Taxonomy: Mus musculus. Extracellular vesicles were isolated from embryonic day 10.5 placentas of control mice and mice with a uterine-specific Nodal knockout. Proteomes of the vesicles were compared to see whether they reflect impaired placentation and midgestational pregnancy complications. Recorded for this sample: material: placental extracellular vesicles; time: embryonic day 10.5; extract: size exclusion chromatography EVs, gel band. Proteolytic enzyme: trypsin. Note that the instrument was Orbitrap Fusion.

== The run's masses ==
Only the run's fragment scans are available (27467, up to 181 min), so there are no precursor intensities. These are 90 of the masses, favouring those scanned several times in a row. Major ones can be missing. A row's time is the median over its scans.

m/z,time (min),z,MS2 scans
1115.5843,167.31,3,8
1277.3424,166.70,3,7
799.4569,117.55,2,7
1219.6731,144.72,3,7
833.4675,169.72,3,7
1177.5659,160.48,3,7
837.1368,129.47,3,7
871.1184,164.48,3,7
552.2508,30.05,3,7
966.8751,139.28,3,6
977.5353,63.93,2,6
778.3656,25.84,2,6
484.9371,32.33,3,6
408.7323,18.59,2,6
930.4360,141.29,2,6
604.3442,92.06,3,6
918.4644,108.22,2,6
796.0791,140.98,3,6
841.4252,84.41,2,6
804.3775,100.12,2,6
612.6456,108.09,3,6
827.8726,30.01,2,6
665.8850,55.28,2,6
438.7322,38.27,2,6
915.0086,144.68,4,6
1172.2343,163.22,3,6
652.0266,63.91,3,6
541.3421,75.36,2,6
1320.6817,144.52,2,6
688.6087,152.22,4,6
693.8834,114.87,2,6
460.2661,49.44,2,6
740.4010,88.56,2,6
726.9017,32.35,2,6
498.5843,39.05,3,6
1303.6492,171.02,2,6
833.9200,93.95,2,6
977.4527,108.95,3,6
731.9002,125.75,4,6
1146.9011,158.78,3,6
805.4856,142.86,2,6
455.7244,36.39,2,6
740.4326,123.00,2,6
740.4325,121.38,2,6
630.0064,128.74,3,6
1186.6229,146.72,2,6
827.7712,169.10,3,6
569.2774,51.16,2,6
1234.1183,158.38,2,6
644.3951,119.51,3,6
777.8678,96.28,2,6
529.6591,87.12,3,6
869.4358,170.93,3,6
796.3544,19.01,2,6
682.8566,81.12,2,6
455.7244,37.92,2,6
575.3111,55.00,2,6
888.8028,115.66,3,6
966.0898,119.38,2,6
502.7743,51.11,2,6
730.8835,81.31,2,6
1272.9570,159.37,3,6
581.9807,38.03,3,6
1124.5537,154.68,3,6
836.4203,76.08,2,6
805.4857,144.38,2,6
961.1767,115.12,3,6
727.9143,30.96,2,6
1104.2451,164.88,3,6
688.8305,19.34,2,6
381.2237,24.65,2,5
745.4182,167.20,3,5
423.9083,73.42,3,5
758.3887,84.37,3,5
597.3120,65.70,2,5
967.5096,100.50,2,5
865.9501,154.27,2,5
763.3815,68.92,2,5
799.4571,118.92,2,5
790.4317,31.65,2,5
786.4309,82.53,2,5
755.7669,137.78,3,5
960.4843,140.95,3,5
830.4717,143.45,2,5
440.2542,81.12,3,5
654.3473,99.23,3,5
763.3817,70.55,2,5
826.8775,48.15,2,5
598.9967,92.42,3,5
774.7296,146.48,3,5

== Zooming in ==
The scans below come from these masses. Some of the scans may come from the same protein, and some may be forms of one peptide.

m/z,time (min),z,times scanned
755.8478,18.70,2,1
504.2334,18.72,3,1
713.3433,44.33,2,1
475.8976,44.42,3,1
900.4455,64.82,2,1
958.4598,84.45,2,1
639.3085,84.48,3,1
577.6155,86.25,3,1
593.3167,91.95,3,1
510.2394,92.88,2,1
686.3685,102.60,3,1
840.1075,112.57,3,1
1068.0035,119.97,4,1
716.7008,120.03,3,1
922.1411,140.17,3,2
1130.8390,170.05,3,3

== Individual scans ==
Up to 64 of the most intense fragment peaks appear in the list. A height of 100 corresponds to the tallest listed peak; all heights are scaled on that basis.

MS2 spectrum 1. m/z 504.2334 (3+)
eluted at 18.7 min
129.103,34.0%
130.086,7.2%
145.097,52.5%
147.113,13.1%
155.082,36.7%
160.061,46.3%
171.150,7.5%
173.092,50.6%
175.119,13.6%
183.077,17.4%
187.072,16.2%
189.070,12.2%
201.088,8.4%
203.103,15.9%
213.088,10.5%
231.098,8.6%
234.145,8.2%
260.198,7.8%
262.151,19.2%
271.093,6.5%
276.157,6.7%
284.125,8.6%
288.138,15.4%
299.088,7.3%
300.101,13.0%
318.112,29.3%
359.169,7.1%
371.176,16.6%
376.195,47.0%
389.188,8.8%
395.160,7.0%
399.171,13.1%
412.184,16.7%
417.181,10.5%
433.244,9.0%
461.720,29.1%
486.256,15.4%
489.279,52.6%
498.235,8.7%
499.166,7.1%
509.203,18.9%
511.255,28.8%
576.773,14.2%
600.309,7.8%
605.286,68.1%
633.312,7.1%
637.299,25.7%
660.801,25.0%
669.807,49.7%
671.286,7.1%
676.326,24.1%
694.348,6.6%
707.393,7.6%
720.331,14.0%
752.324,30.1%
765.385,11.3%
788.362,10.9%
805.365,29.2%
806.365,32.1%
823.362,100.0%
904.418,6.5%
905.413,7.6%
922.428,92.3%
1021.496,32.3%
Ion assignments:
ion	m/z
y1 +K	147.113
y2 +S	234.145
y3 +C[+58.0055]	395.160
y4 +N	509.203
y5 +K	637.299
y6 +D	752.324
y7 +A	823.362
y7^2	412.184
y8 +V	922.428
y8^2	461.720
y9 +V	1021.496
y9^2	511.255
y10^2 +M	576.773
y11^2 +G	605.286
y12^2 +E	669.807
y13^2 +T	720.331
b2 +AT	173.092
y1-H2O	129.103
y1-NH3	130.086
y8-H2O	904.418
y8-NH3	905.413
y12-H2O^2	660.801
b2-H2O	155.082
b3-H2O	284.125
a2	145.097
parent-H2O^3	498.235
EG internal	187.072
GM internal	189.070
TE-CO internal	203.103
TE-H2O internal	213.088
TE internal	231.098
GMV internal	288.138
EGM-H2O internal	300.101
EGM internal	318.112
EGMV internal	417.181
Top hit: ATEGMVVADKNC[+58.0055]SK
Match probability: 0.90

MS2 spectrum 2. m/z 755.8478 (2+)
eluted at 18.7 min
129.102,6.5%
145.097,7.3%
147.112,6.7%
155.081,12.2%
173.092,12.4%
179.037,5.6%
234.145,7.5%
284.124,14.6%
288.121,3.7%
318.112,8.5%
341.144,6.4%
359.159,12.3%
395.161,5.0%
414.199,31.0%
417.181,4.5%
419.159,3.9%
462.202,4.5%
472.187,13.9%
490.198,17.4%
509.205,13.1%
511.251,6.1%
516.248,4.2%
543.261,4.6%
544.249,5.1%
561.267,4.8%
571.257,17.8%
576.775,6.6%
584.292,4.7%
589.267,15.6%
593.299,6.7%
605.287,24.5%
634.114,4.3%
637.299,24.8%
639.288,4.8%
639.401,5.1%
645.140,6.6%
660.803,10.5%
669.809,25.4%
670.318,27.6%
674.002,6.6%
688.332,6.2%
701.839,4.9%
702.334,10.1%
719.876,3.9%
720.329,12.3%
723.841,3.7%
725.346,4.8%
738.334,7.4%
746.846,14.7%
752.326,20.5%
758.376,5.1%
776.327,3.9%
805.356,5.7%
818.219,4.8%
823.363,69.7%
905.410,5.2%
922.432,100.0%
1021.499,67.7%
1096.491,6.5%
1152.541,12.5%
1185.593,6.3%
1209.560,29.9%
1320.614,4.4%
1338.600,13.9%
The same neutral mass as scan 1, at another charge and at about the same time. Shared peaks include scan 1's y7, y8, y9, y9^2, y10^2, y11^2, y12^2 and y13^2.
Ion assignments:
ion	m/z
y1 +K	147.112
y2 +S	234.145
y3 +C[+58.0055]	395.161
y4 +N	509.205
y5 +K	637.299
y6 +D	752.326
y7 +A	823.363
y8 +V	922.432
y9 +V	1021.499
y9^2	511.251
y10 +M	1152.541
y10^2	576.775
y11 +G	1209.560
y11^2	605.287
y12 +E	1338.600
y12^2	669.809
y13^2 +T	720.329
b2 +AT	173.092
b4 +EG	359.159
b5 +M	490.198
b6 +V	589.267
b7 +V	688.332
b12^2	639.288
y1-H2O	129.102
y7-H2O	805.356
y8-NH3	905.410
y12-H2O^2	660.803
b2-H2O	155.081
b3-H2O	284.124
b4-H2O	341.144
b5-H2O	472.187
b6-H2O	571.257
b7-H2O	670.318
a2	145.097
a5	462.202
a6	561.267
parent-H2O^2	746.846
TEG internal	288.121
EGM internal	318.112
EGMV internal	417.181
TEGM internal	419.159
Top hit: ATEGMVVADKNC[+58.0055]SK
Match probability: 0.90

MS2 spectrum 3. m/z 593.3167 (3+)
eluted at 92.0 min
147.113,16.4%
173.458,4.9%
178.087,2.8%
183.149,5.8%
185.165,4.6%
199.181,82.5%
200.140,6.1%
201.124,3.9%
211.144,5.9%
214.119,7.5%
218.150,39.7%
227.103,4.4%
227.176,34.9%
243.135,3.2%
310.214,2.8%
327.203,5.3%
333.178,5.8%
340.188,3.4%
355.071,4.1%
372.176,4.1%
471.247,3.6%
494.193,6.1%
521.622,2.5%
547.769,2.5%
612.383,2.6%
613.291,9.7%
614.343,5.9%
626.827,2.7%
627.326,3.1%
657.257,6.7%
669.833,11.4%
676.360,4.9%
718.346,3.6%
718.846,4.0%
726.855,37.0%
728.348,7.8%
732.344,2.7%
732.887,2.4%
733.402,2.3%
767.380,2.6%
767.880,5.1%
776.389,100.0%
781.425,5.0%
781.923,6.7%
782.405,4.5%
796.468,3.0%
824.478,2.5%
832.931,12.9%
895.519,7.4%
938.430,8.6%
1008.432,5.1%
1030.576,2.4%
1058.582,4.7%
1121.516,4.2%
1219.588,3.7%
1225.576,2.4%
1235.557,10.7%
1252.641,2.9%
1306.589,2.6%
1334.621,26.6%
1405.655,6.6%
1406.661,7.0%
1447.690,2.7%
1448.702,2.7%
Ion assignments:
ion	m/z
y1 +K	147.113
y2 +A	218.150
y3 +D	333.178
y4 +C[+58.0055]	494.193
y5 +Y	657.257
y8 +PLA	938.430
y9^2 +R	547.769
y10 +M	1225.576
y10^2	613.291
y11^2 +L	669.833
y12^2 +N	726.855
y13^2 +V	776.389
y14^2 +I	832.931
b2 +LI	227.176
y2-H2O	200.140
y2-NH3	201.124
y12-NH3^2	718.346
y13-H2O^2	767.380
y13-NH3^2	767.880
a2	199.181
PL-CO internal	183.149
PL internal	211.144
VN internal	214.119
IVN internal	327.203
y12-NH3^2+i	718.846
Top hit: LIVNLMRPLAYC[+58.0055]DAK
Match probability: 0.90

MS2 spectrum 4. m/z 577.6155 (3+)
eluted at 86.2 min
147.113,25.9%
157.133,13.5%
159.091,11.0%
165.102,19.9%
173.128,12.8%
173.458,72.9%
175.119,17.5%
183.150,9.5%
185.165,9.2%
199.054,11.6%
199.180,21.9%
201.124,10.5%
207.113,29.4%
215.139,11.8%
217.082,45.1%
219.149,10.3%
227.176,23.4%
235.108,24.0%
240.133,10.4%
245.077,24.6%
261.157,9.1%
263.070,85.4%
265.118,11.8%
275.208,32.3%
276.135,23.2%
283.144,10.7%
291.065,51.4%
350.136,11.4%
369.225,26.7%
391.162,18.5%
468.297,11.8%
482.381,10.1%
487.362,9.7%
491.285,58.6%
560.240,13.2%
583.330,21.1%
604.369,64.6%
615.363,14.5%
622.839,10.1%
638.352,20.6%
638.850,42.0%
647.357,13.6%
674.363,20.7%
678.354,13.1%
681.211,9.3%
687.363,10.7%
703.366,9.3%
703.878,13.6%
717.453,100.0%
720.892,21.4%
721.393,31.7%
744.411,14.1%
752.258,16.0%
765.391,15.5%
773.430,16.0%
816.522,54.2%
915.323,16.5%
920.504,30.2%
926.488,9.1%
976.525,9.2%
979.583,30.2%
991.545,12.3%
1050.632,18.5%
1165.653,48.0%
Ion assignments:
ion	m/z
y1 +K	147.113
y2 +K	275.208
y4 +SE	491.285
y5 +L	604.369
y6 +L	717.453
y7 +V	816.522
y8 +Y	979.583
y9 +A	1050.632
y10 +D	1165.653
y10^2	583.330
y11^2 +Q	647.357
y12^2 +F	720.892
b2 +C[+58.0055]E	291.065
b6	752.258
b7 +Y	915.323
y11-H2O^2	638.352
y11-NH3^2	638.850
a2	263.070
LS-CO internal	173.128
LL-CO internal	199.180
LS internal	201.124
AY-CO internal	207.113
SE internal	217.082
LL internal	227.176
AY internal	235.108
FQ internal	276.135
DAY internal	350.136
FQD internal	391.162
y12^2+i	721.393
Top hit: C[+58.0055]EFQDAYVLLSEKK
Match probability: 0.90

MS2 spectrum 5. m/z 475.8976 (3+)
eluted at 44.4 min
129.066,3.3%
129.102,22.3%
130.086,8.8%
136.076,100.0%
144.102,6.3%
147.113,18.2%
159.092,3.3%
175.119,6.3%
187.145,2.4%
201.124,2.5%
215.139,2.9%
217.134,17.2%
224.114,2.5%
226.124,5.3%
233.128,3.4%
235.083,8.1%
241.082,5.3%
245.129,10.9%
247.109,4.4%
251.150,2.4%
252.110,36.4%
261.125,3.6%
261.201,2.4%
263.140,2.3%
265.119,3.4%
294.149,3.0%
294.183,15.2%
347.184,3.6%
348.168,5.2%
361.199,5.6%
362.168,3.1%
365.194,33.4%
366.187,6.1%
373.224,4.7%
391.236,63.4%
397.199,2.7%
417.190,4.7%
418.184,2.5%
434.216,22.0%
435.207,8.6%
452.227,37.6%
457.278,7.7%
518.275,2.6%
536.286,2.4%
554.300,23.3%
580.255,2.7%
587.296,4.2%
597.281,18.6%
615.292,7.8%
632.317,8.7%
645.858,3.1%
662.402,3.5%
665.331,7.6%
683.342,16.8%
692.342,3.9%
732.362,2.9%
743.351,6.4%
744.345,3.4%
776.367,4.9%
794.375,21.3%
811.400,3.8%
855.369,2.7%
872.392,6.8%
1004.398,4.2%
Ion assignments:
ion	m/z
y1 +K	147.113
y2 +F	294.183
y3 +P	391.236
y4 +Y	554.300
y5 +E	683.342
y6 +Q	811.400
b2 +NH	252.110
b3 +I	365.194
b4 +S	452.227
b5 +Y	615.292
b6 +Q	743.351
b7 +E	872.392
y1-H2O	129.102
y1-NH3	130.086
y3-H2O	373.224
y4-H2O	536.286
y5-H2O	665.331
y6-NH3	794.375
y6-H2O^2	397.199
b2-NH3	235.083
b3-H2O	347.184
b3-NH3	348.168
b4-H2O	434.216
b5-H2O	597.281
b7-NH3	855.369
a2	224.114
a5	587.296
IS internal	201.124
PF-CO internal	217.134
YP-CO internal	233.128
PF internal	245.129
HI internal	251.150
YP internal	261.125
imm(Y)	136.076
b6+i	744.345
Top hit: NHISYQEYPFK
Match probability: 0.99

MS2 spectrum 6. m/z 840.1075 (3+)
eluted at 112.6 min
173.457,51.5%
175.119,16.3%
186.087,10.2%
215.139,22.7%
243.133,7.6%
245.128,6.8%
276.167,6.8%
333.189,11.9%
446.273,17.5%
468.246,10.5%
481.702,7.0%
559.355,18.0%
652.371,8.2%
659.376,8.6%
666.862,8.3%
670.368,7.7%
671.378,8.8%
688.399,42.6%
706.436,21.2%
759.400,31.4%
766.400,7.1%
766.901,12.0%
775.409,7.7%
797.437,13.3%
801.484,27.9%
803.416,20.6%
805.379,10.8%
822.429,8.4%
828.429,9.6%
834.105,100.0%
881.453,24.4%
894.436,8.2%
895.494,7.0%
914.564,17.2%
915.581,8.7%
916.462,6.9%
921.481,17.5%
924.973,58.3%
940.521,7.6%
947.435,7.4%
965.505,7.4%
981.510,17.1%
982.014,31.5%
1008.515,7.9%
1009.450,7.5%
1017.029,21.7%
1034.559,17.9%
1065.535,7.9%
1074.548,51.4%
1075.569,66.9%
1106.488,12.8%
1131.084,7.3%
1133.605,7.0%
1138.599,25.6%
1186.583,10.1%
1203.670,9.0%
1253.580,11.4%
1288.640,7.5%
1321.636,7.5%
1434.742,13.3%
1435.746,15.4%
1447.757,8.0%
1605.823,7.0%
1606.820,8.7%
Ion assignments:
ion	m/z
y1 +R	175.119
y3 +AS	333.189
y4 +L	446.273
y5 +I	559.355
y6 +E	688.399
y7 +I	801.484
y8 +L	914.564
y9 +C[+58.0055]	1075.569
y10 +K	1203.670
y11^2 +E	666.862
y12 +D	1447.757
y14 +GT	1605.823
y14^2	803.416
y16^2 +GV	881.453
y17^2 +S	924.973
y18^2 +I	981.510
y19^2 +A	1017.029
y20^2 +D	1074.548
y21^2 +K	1138.599
y21^3	759.400
b2 +EI	243.133
b6	670.368
b12	1186.583
y2-NH3	245.128
y6-NH3	671.378
y13-NH3^2	766.400
y17-NH3^2	916.462
y19-NH3^2	1008.515
y20-H2O^2	1065.535
b4-H2O	468.246
b6-H2O	652.371
b9-H2O	895.494
a2	215.139
parent-H2O^3	834.105
y13-NH3^2+i	766.901
y8+i	915.581
y18^2+i	982.014
y14+i	1606.820
Top hit: EIKDAISGVGTDEKC[+58.0055]LIEILASR
Match probability: 0.90

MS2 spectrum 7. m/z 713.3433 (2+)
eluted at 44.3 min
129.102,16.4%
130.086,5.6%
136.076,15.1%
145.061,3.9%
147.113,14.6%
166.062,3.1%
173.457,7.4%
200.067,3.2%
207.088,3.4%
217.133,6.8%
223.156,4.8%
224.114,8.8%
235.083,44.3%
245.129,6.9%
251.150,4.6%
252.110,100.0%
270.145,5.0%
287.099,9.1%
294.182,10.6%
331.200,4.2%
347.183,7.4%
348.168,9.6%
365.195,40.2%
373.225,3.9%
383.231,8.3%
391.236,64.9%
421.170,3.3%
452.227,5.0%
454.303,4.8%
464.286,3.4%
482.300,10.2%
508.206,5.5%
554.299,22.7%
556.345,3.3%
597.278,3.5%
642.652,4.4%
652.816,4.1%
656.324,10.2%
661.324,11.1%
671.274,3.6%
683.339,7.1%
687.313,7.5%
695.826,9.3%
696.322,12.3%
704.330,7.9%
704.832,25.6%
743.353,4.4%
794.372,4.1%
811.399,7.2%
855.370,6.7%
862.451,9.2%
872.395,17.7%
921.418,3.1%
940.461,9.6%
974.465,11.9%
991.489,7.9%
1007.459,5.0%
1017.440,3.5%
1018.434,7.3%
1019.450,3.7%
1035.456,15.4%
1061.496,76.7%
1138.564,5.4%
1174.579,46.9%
The same neutral mass as scan 5, at another charge and at about the same time. Shared peaks include that scan's b6, b7, y1, y2, y3, y4, y5 and y6.
Ion assignments:
ion	m/z
y1 +K	147.113
y2 +F	294.182
y3 +P	391.236
y4 +Y	554.299
y5 +E	683.339
y6 +Q	811.399
y7 +Y	974.465
y8 +S	1061.496
y9 +I	1174.579
y10^2 +H	656.324
b2 +NH	252.110
b3 +I	365.195
b4 +S	452.227
b6 +YQ	743.353
b7 +E	872.395
b8 +Y	1035.456
y1-H2O	129.102
y1-NH3	130.086
y3-H2O	373.225
y6-NH3	794.372
b2-NH3	235.083
b3-H2O	347.183
b3-NH3	348.168
b5-H2O	597.278
b7-NH3	855.370
b8-H2O	1017.440
b8-NH3	1018.434
a2	224.114
a8	1007.459
parent-NH3^2	704.832
PF-CO internal	217.133
HI-CO internal	223.156
PF internal	245.129
HI internal	251.150
YQE internal	421.170
SYQE internal	508.206
imm(Y)	136.076
b8-NH3+i	1019.450
Top hit: NHISYQEYPFK
Match probability: 0.99

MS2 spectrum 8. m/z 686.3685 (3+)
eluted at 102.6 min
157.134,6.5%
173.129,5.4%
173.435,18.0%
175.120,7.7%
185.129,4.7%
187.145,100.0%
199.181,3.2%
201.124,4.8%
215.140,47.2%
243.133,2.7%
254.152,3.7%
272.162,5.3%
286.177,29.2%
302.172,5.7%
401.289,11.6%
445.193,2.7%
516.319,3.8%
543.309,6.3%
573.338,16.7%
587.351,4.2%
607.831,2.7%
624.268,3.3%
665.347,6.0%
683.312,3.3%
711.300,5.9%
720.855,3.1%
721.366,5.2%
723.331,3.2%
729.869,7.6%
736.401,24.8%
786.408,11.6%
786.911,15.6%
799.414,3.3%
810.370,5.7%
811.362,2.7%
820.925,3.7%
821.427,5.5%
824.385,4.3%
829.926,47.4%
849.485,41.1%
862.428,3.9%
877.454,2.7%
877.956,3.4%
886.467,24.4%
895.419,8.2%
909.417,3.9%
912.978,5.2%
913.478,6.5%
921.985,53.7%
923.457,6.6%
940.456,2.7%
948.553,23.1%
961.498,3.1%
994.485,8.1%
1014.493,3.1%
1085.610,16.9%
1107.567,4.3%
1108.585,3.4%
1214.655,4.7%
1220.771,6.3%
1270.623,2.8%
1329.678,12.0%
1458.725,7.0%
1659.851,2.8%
Ion assignments:
ion	m/z
y1 +R	175.120
y3 +II	401.289
y4 +D	516.319
y5 +G	573.338
y6 +Y	736.401
y7 +L	849.485
y8 +V	948.553
y9 +H	1085.610
y9^2	543.309
y10 +E	1214.655
y10^2	607.831
y11 +D	1329.678
y11^2	665.347
y12 +E	1458.725
y12^2	729.869
y13^2 +L	786.408
y14^2 +S	829.926
y15^2 +L	886.467
y16^2 +A	921.985
b2 +TL	215.140
b3 +A	286.177
y12-H2O^2	720.855
y14-H2O^2	820.925
y15-H2O^2	877.454
y15-NH3^2	877.956
y16-H2O^2	912.978
y16-NH3^2	913.478
a2	187.145
LA-CO internal	157.134
LS-CO internal	173.129
LA internal	185.129
LS internal	201.124
LE internal	243.133
ALS-H2O internal	254.152
ALS internal	272.162
SLED internal	445.193
y12-H2O^2+i	721.366
y13^2+i	786.911
y14-H2O^2+i	821.427
Top hit: TLALSLEDEHVLYGDIIR
Match probability: 0.99

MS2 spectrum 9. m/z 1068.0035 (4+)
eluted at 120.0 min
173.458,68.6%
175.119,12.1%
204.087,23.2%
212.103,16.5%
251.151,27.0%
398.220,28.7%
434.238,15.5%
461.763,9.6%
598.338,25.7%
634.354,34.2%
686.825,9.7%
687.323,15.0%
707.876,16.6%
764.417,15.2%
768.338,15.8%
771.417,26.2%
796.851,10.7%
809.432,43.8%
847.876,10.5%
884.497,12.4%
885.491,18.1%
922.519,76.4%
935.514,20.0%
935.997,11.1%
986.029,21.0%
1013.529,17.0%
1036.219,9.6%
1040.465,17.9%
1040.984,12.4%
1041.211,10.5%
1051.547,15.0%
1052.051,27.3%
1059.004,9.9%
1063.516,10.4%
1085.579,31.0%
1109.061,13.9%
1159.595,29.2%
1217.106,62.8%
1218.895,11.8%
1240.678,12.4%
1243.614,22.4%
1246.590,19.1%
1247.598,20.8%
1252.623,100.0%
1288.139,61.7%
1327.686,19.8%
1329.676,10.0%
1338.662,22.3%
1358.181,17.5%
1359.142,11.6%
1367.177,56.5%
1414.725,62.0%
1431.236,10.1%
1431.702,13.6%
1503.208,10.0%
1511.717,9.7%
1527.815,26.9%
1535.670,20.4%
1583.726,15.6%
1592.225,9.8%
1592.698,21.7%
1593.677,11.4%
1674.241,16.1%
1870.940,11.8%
Ion assignments:
ion	m/z
y1 +R	175.119
y4 +TTG	434.238
y6 +SL	634.354
y7 +H	771.417
y8 +L	884.497
y9 +E	1013.529
y11 +NL	1240.678
y12 +S	1327.686
y13 +S	1414.725
y13^2	707.876
y14 +I	1527.815
y14^2	764.417
y17^2 +TQL	935.514
y18^2 +T	986.029
y19^2 +M	1051.547
y20^2 +D	1109.061
y21^2 +T	1159.595
y22^2 +D	1217.106
y23^2 +A	1252.623
y24^2 +A	1288.139
y25^2 +T	1338.662
y26^2 +G	1367.177
y29^2 +C[+58.0055]GA	1511.717
y30^2 +C[+58.0055]	1592.225
b2 +IH	251.151
b3 +F	398.220
b5 +IS	598.338
b7 +PN	809.432
b8 +I	922.519
b8^2	461.763
b9 +Y	1085.579
b10 +C[+58.0055]	1246.590
b13 +C[+58.0055]GA	1535.670
b13^2	768.338
b14 +G	1592.698
b14^2	796.851
y23-H2O^2	1243.614
y25-H2O^2	1329.676
y26-H2O^2	1358.181
y29-NH3^2	1503.208
y30-NH3^2	1583.726
parent-NH3^4	1063.516
PN internal	212.103
y8+i	885.491
y19^2+i	1052.051
b10+i	1247.598
b14+i	1593.677
Top hit: IHFISPNIYC[+58.0055]C[+58.0055]GAGTAADTDMTTQLISSNLELHSLTTGR picked at isotope +1
Match probability: 0.90

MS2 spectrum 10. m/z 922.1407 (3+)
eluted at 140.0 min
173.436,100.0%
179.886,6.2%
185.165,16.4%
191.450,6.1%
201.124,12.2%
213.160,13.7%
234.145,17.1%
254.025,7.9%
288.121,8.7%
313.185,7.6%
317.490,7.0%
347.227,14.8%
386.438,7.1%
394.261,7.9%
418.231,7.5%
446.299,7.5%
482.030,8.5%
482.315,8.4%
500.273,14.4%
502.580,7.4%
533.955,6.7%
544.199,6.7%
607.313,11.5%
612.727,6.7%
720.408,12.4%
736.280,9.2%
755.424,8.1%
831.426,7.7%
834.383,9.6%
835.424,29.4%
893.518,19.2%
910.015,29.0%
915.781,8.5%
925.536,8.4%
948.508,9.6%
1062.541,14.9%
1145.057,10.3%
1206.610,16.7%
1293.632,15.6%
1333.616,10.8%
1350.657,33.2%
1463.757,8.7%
Ion assignments:
ion	m/z
y2 +SK	234.145
y3 +I	347.227
y4 +V	446.299
y5 +C[+58.0055]	607.313
y6 +L	720.408
y7 +D	835.424
y8 +I	948.508
y9 +N	1062.541
y11 +GS	1206.610
y12 +S	1293.632
y13 +G	1350.657
y14 +L	1463.757
b2 +LV	213.160
b5 +SEA	500.273
b8 +IAA	755.424
b10 +GI	925.536
y13-NH3	1333.616
a2	185.165
IS internal	201.124
SEA internal	288.121
IAAG internal	313.185
Top hit: LVSEAIAAGIFNDLGSGSNIDLC[+58.0055]VISK
Match probability: 0.90

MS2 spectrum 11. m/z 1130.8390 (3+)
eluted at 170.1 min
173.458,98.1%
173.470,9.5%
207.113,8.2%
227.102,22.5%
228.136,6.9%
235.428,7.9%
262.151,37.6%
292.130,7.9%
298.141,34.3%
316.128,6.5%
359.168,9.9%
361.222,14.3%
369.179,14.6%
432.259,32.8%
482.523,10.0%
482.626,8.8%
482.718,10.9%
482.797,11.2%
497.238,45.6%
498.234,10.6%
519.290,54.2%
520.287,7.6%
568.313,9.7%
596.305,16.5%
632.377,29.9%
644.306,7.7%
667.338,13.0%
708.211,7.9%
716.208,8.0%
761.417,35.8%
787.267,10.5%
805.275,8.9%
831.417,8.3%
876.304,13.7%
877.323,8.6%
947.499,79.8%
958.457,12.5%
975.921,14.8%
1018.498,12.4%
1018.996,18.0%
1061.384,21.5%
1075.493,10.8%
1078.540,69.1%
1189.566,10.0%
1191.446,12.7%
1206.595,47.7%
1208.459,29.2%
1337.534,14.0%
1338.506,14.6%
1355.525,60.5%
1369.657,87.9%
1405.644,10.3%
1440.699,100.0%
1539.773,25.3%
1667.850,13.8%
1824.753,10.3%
Ion assignments:
ion	m/z
y2 +SR	262.151
y3 +V	361.222
y4 +A	432.259
y5 +S	519.290
y6 +L	632.377
y7 +E	761.417
y8 +W	947.499
y9 +M	1078.540
y10 +Q	1206.595
y11 +Y	1369.657
y12 +A	1440.699
y13 +V	1539.773
y14 +Q	1667.850
y18^2	1018.498
b8	805.275
b9 +A	876.304
b11 +GQ	1061.384
b12 +F	1208.459
b13 +F	1355.525
y10-NH3	1189.566
b8-H2O	787.267
b12-NH3	1191.446
b13-H2O	1337.534
b13-NH3	1338.506
PE internal	227.102
QV internal	228.136
YQ internal	292.130
PEA internal	298.141
WE internal	316.128
PEAA internal	369.179
PEAAQ internal	497.238
PEAAQV internal	596.305
PEAAQ internal+i	498.234
y5+i	520.287
y18^2+i	1018.996
Top hit: LC[+58.0055]GGDDDAAGQFFPEAAQVAYQMWELSAVSR
Match probability: 0.90

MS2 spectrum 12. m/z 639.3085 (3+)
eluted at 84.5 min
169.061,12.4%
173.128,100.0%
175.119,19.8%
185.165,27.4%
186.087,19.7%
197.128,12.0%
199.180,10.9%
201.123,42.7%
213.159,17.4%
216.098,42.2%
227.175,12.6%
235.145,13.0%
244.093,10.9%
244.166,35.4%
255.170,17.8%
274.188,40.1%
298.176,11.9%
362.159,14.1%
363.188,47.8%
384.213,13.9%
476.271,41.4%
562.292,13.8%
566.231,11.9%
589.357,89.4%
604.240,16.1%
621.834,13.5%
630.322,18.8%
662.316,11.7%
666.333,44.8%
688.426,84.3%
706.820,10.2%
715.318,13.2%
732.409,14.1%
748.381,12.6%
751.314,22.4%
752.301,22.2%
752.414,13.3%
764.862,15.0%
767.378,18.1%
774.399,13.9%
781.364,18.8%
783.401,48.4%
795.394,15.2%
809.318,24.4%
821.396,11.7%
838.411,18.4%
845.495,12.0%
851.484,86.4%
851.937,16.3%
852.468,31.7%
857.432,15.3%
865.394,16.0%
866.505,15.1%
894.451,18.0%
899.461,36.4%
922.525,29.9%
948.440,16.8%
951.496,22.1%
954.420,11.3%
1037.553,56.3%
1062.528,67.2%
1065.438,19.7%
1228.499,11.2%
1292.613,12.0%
Ion assignments:
ion	m/z
y3 +SEK	363.188
y4 +L	476.271
y5 +L	589.357
y6 +V	688.426
y7 +Y	851.484
y8 +A	922.525
y9 +D	1037.553
b2 +GQ	186.087
b5 +KC[+58.0055]E	604.240
b6 +F	751.314
b9 +QDA	1065.438
b10 +Y	1228.499
b2-NH3	169.061
KC[+58.0055]EF internal	566.231
Top hit: GQKC[+58.0055]EFQDAYVLLSEK
Match probability: 0.90

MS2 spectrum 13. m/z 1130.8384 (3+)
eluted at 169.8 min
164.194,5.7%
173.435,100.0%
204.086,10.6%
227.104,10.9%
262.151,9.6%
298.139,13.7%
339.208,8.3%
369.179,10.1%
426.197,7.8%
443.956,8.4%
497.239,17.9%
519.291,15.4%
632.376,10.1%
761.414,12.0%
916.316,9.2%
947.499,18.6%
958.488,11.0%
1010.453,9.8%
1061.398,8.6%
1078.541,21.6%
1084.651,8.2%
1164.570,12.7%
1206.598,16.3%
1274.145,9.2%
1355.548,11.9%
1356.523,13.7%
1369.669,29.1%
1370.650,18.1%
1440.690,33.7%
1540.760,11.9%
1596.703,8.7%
The same precursor as scan 11 and at about the same time. Shared peaks include scan 11's y5, y6, y7, y8, y9, y10, y11 and y12.
Ion assignments:
ion	m/z
y2 +SR	262.151
y5 +SAV	519.291
y6 +L	632.376
y7 +E	761.414
y8 +W	947.499
y9 +M	1078.541
y10 +Q	1206.598
y11 +Y	1369.669
y12 +A	1440.690
b11	1061.398
b13 +FF	1355.548
PEA internal	298.139
PEAA internal	369.179
PEAAQ internal	497.239
y11+i	1370.650
Top hit: LC[+58.0055]GGDDDAAGQFFPEAAQVAYQMWELSAVSR
Match probability: 0.90

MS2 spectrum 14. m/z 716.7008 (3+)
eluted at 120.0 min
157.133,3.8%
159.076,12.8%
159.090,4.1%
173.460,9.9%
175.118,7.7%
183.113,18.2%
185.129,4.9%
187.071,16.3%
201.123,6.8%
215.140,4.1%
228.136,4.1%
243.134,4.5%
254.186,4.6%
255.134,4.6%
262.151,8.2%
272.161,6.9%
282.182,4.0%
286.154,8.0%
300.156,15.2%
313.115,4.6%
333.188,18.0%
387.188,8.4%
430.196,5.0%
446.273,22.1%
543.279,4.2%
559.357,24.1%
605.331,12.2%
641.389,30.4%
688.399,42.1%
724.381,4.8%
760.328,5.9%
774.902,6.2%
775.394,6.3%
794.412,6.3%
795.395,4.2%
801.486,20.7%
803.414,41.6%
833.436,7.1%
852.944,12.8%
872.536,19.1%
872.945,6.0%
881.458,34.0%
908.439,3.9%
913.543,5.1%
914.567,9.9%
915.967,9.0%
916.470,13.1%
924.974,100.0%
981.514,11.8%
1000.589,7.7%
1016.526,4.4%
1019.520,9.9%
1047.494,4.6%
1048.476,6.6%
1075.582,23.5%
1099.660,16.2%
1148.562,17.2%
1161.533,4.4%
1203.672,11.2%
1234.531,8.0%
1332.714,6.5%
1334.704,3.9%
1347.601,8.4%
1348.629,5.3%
Compared with scan 6, the neutral mass is about 370.22 Da lighter. Shared peaks include scan 6's y7, y8, y9, y10, y14^2, y16^2, y17^2 and y18^2. Moved by the same mass: that scan's b6 to 300.156 (b3 here).
Ion assignments:
ion	m/z
y1 +R	175.118
y2 +S	262.151
y3 +A	333.188
y4 +L	446.273
y5 +I	559.357
y6 +E	688.399
y7 +I	801.486
y8 +L	914.567
y9 +C[+58.0055]	1075.582
y10 +K	1203.672
y11 +E	1332.714
y12^2 +D	724.381
y13^2 +T	774.902
y14^2 +G	803.414
y15^2 +V	852.944
y16^2 +G	881.458
y17^2 +S	924.974
y18^2 +I	981.514
b2 +DA	187.071
b3 +I	300.156
b4 +S	387.188
b6 +GV	543.279
b12	1234.531
b13 +L	1347.601
y14-H2O^2	794.412
y16-NH3^2	872.945
y17-H2O^2	915.967
y17-NH3^2	916.470
a2	159.076
a3	272.161
AI-CO internal	157.133
IS-H2O internal	183.113
AI internal	185.129
IS internal	201.123
IE-CO internal	215.140
IE internal	243.134
y13^2+i	775.394
Top hit: DAISGVGTDEKC[+58.0055]LIEILASR
Match probability: 0.90
Further peaks fit a co-eluting peptide: VWEWDIPVDFK, 2+, precursor 717.36. Ions: b2 286.154, y5 605.331, y7 833.436, y8 1019.520, y9 1148.562

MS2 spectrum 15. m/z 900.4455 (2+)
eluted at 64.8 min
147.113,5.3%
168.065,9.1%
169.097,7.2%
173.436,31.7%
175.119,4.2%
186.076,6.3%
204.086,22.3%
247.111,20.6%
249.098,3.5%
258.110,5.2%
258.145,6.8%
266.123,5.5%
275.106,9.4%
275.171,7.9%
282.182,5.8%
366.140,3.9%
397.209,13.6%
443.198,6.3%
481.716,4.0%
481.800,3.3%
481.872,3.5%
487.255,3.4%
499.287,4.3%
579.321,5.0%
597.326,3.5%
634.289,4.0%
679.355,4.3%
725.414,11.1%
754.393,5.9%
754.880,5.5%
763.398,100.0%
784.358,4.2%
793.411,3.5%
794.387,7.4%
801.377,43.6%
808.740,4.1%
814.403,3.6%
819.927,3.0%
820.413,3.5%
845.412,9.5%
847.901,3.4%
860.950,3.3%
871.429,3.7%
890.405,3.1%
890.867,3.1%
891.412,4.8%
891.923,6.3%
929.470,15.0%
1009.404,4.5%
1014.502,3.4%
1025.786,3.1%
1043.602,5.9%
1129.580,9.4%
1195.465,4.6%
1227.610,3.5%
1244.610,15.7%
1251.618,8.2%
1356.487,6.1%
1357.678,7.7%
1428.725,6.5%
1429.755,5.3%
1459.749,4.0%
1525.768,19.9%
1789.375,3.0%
Ion assignments:
ion	m/z
y1 +K	147.113
y2 +Q	275.171
y7	801.377
y8 +K	929.470
y10 +SL	1129.580
y11 +D	1244.610
y12 +L	1357.678
y12^2	679.355
y13 +A	1428.725
y14^2 +P	763.398
y15^2 +I	819.927
b2 +C[+58.0055]I	275.106
b4 +PA	443.198
b8	871.429
y2-NH3	258.145
y7-NH3	784.358
y11-NH3	1227.610
y14-H2O^2	754.393
a2	247.111
parent-NH3^2	891.923
PA internal	169.097
IPA internal	282.182
PALD internal	397.209
PALDSL internal	597.326
Top hit: C[+58.0055]IPALDSLKPANEDQK
Match probability: 0.90

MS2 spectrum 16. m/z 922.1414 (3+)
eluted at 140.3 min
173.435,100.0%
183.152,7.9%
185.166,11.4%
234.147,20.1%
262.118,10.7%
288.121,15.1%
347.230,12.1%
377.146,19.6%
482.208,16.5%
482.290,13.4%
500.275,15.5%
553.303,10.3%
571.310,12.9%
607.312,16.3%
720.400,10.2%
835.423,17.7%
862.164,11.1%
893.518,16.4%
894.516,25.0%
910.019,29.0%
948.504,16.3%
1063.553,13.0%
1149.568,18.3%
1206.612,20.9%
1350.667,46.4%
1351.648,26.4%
The same precursor as scan 10 and at about the same time. Recurring here: that scan's y2, y3, y5, y6, y7, y8, y11 and y13.
Ion assignments:
ion	m/z
y2 +SK	234.147
y3 +I	347.230
y5 +C[+58.0055]V	607.312
y6 +L	720.400
y7 +D	835.423
y8 +I	948.504
y10 +SN	1149.568
y11 +G	1206.612
y13 +GS	1350.667
b5	500.275
a2	185.166
SEA internal	288.121
FND internal	377.146
y13+i	1351.648
Top hit: LVSEAIAAGIFNDLGSGSNIDLC[+58.0055]VISK
Match probability: 0.90

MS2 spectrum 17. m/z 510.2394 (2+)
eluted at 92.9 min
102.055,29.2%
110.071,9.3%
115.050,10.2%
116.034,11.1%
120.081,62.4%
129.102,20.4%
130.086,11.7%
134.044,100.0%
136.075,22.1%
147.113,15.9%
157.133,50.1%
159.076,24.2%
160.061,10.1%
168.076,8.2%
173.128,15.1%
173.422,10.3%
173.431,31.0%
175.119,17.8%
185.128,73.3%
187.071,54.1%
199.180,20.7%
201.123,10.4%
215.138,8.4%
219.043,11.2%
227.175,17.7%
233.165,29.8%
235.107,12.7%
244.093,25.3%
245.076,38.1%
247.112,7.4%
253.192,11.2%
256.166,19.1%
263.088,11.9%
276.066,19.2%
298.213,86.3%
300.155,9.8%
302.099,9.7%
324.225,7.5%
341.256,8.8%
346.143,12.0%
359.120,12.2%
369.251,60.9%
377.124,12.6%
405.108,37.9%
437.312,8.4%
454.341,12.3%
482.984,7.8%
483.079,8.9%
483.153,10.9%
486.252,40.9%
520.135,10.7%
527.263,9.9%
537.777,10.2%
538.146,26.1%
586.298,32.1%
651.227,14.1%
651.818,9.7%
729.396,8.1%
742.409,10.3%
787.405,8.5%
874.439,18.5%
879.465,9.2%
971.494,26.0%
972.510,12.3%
Ion assignments:
ion	m/z
y1 +D	134.044
y2 +E	263.088
y4 +GG	377.124
y5 +C[+58.0055]	538.146
y6 +L	651.227
b2 +AL	185.128
b3 +L	298.213
b4 +A	369.251
y1-H2O	116.034
y2-H2O	245.076
y3-H2O	302.099
y4-H2O	359.120
y5-H2O	520.135
a2	157.133
a4	341.256
GGE internal	244.093
C[+58.0055]GG internal	276.066
ALC[+58.0055] internal	346.143
C[+58.0055]GGE internal	405.108
imm(E)	102.055
Top hit: ALLALC[+58.0055]GGED
Match probability: 0.90

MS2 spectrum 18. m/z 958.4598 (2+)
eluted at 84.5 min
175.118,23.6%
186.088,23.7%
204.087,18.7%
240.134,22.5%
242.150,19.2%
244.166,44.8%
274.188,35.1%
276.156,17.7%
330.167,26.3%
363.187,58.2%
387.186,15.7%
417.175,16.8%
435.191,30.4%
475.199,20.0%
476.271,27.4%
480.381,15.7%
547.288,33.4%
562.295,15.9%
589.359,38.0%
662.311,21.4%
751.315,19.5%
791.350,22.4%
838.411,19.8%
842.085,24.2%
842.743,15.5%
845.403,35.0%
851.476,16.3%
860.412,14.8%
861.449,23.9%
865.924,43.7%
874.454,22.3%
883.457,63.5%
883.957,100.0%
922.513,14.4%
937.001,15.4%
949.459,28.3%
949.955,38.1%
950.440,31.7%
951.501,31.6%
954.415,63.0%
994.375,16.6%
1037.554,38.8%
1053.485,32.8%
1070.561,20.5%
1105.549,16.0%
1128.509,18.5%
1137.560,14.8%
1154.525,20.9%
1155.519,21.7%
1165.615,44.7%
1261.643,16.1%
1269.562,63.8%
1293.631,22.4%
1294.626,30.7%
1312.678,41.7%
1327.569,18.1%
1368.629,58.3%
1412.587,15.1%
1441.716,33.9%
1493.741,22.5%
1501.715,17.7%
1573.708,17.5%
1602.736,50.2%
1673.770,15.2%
The same neutral mass as scan 12, in a different charge state and at about the same time. Recurring here: scan 12's b2, b6, y3, y4, y5, y7, y8 and y9.
Ion assignments:
ion	m/z
y2 +EK	276.156
y3 +S	363.187
y4 +L	476.271
y5 +L	589.359
y7 +YV	851.476
y8 +A	922.513
y9 +D	1037.554
y10 +Q	1165.615
y11 +F	1312.678
y12 +E	1441.716
y13 +C[+58.0055]	1602.736
y14^2 +K	865.924
b2 +GQ	186.088
b4 +KC[+58.0055]	475.199
b6 +EF	751.315
b11	1327.569
parent-H2O^2	949.459
parent-NH3^2	949.955
LSE internal	330.167
Top hit: GQKC[+58.0055]EFQDAYVLLSEK
Match probability: 0.90

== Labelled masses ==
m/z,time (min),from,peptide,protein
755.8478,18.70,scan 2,ATEGMVVADKNC[+58.0055]SK,Psmb7
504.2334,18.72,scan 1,ATEGMVVADKNC[+58.0055]SK,Psmb7
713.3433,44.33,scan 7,NHISYQEYPFK,B3galnt1
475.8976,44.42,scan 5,NHISYQEYPFK,B3galnt1
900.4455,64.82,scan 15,C[+58.0055]IPALDSLKPANEDQK,Hspd1
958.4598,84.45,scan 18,GQKC[+58.0055]EFQDAYVLLSEK,Hspd1
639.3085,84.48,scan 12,GQKC[+58.0055]EFQDAYVLLSEK,Hspd1
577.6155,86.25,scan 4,C[+58.0055]EFQDAYVLLSEKK,Hspd1
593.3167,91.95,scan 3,LIVNLMRPLAYC[+58.0055]DAK,Anxa6
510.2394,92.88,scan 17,ALLALC[+58.0055]GGED,Anxa6
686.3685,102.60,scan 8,TLALSLEDEHVLYGDIIR,B3galnt1
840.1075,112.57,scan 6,EIKDAISGVGTDEKC[+58.0055]LIEILASR,Anxa6
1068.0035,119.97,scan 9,IHFISPNIYC[+58.0055]C[+58.0055]GAGTAADTDMTTQLISSNLELHSLTTGR picked at isotope +1,Psmb7
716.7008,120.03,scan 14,DAISGVGTDEKC[+58.0055]LIEILASR,Anxa6
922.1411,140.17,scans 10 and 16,LVSEAIAAGIFNDLGSGSNIDLC[+58.0055]VISK,Psmb7
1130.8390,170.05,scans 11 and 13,LC[+58.0055]GGDDDAAGQFFPEAAQVAYQMWELSAVSR,Anxa6

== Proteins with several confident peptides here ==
- Scans 1, 2, 9, 10 and 16: 3 peptides of Proteasome subunit beta type-7 (Psmb7, P70195). These scans cover residues 63-115 and 197-223 of its 277 residues.
- Scans 3, 6, 11, 13, 14 and 17: 5 peptides of Annexin A6 (Anxa6, P14824). These scans cover residues 85-122, 320-350 and 664-673 of its 673 residues.
- Scans 4, 12, 15 and 18: 3 peptides of 60 kDa heat shock protein, mitochondrial (Hspd1, P63038). These scans cover residues 234-250 and 447-462 of its 573 residues.
- Scans 5, 7 and 8: 2 peptides of UDP-GalNAc:beta-1,3-N-acetylgalactosaminyltransferase 1 (B3galnt1, Q920V1). These scans cover residues 128-145 and 222-232 of its 331 residues.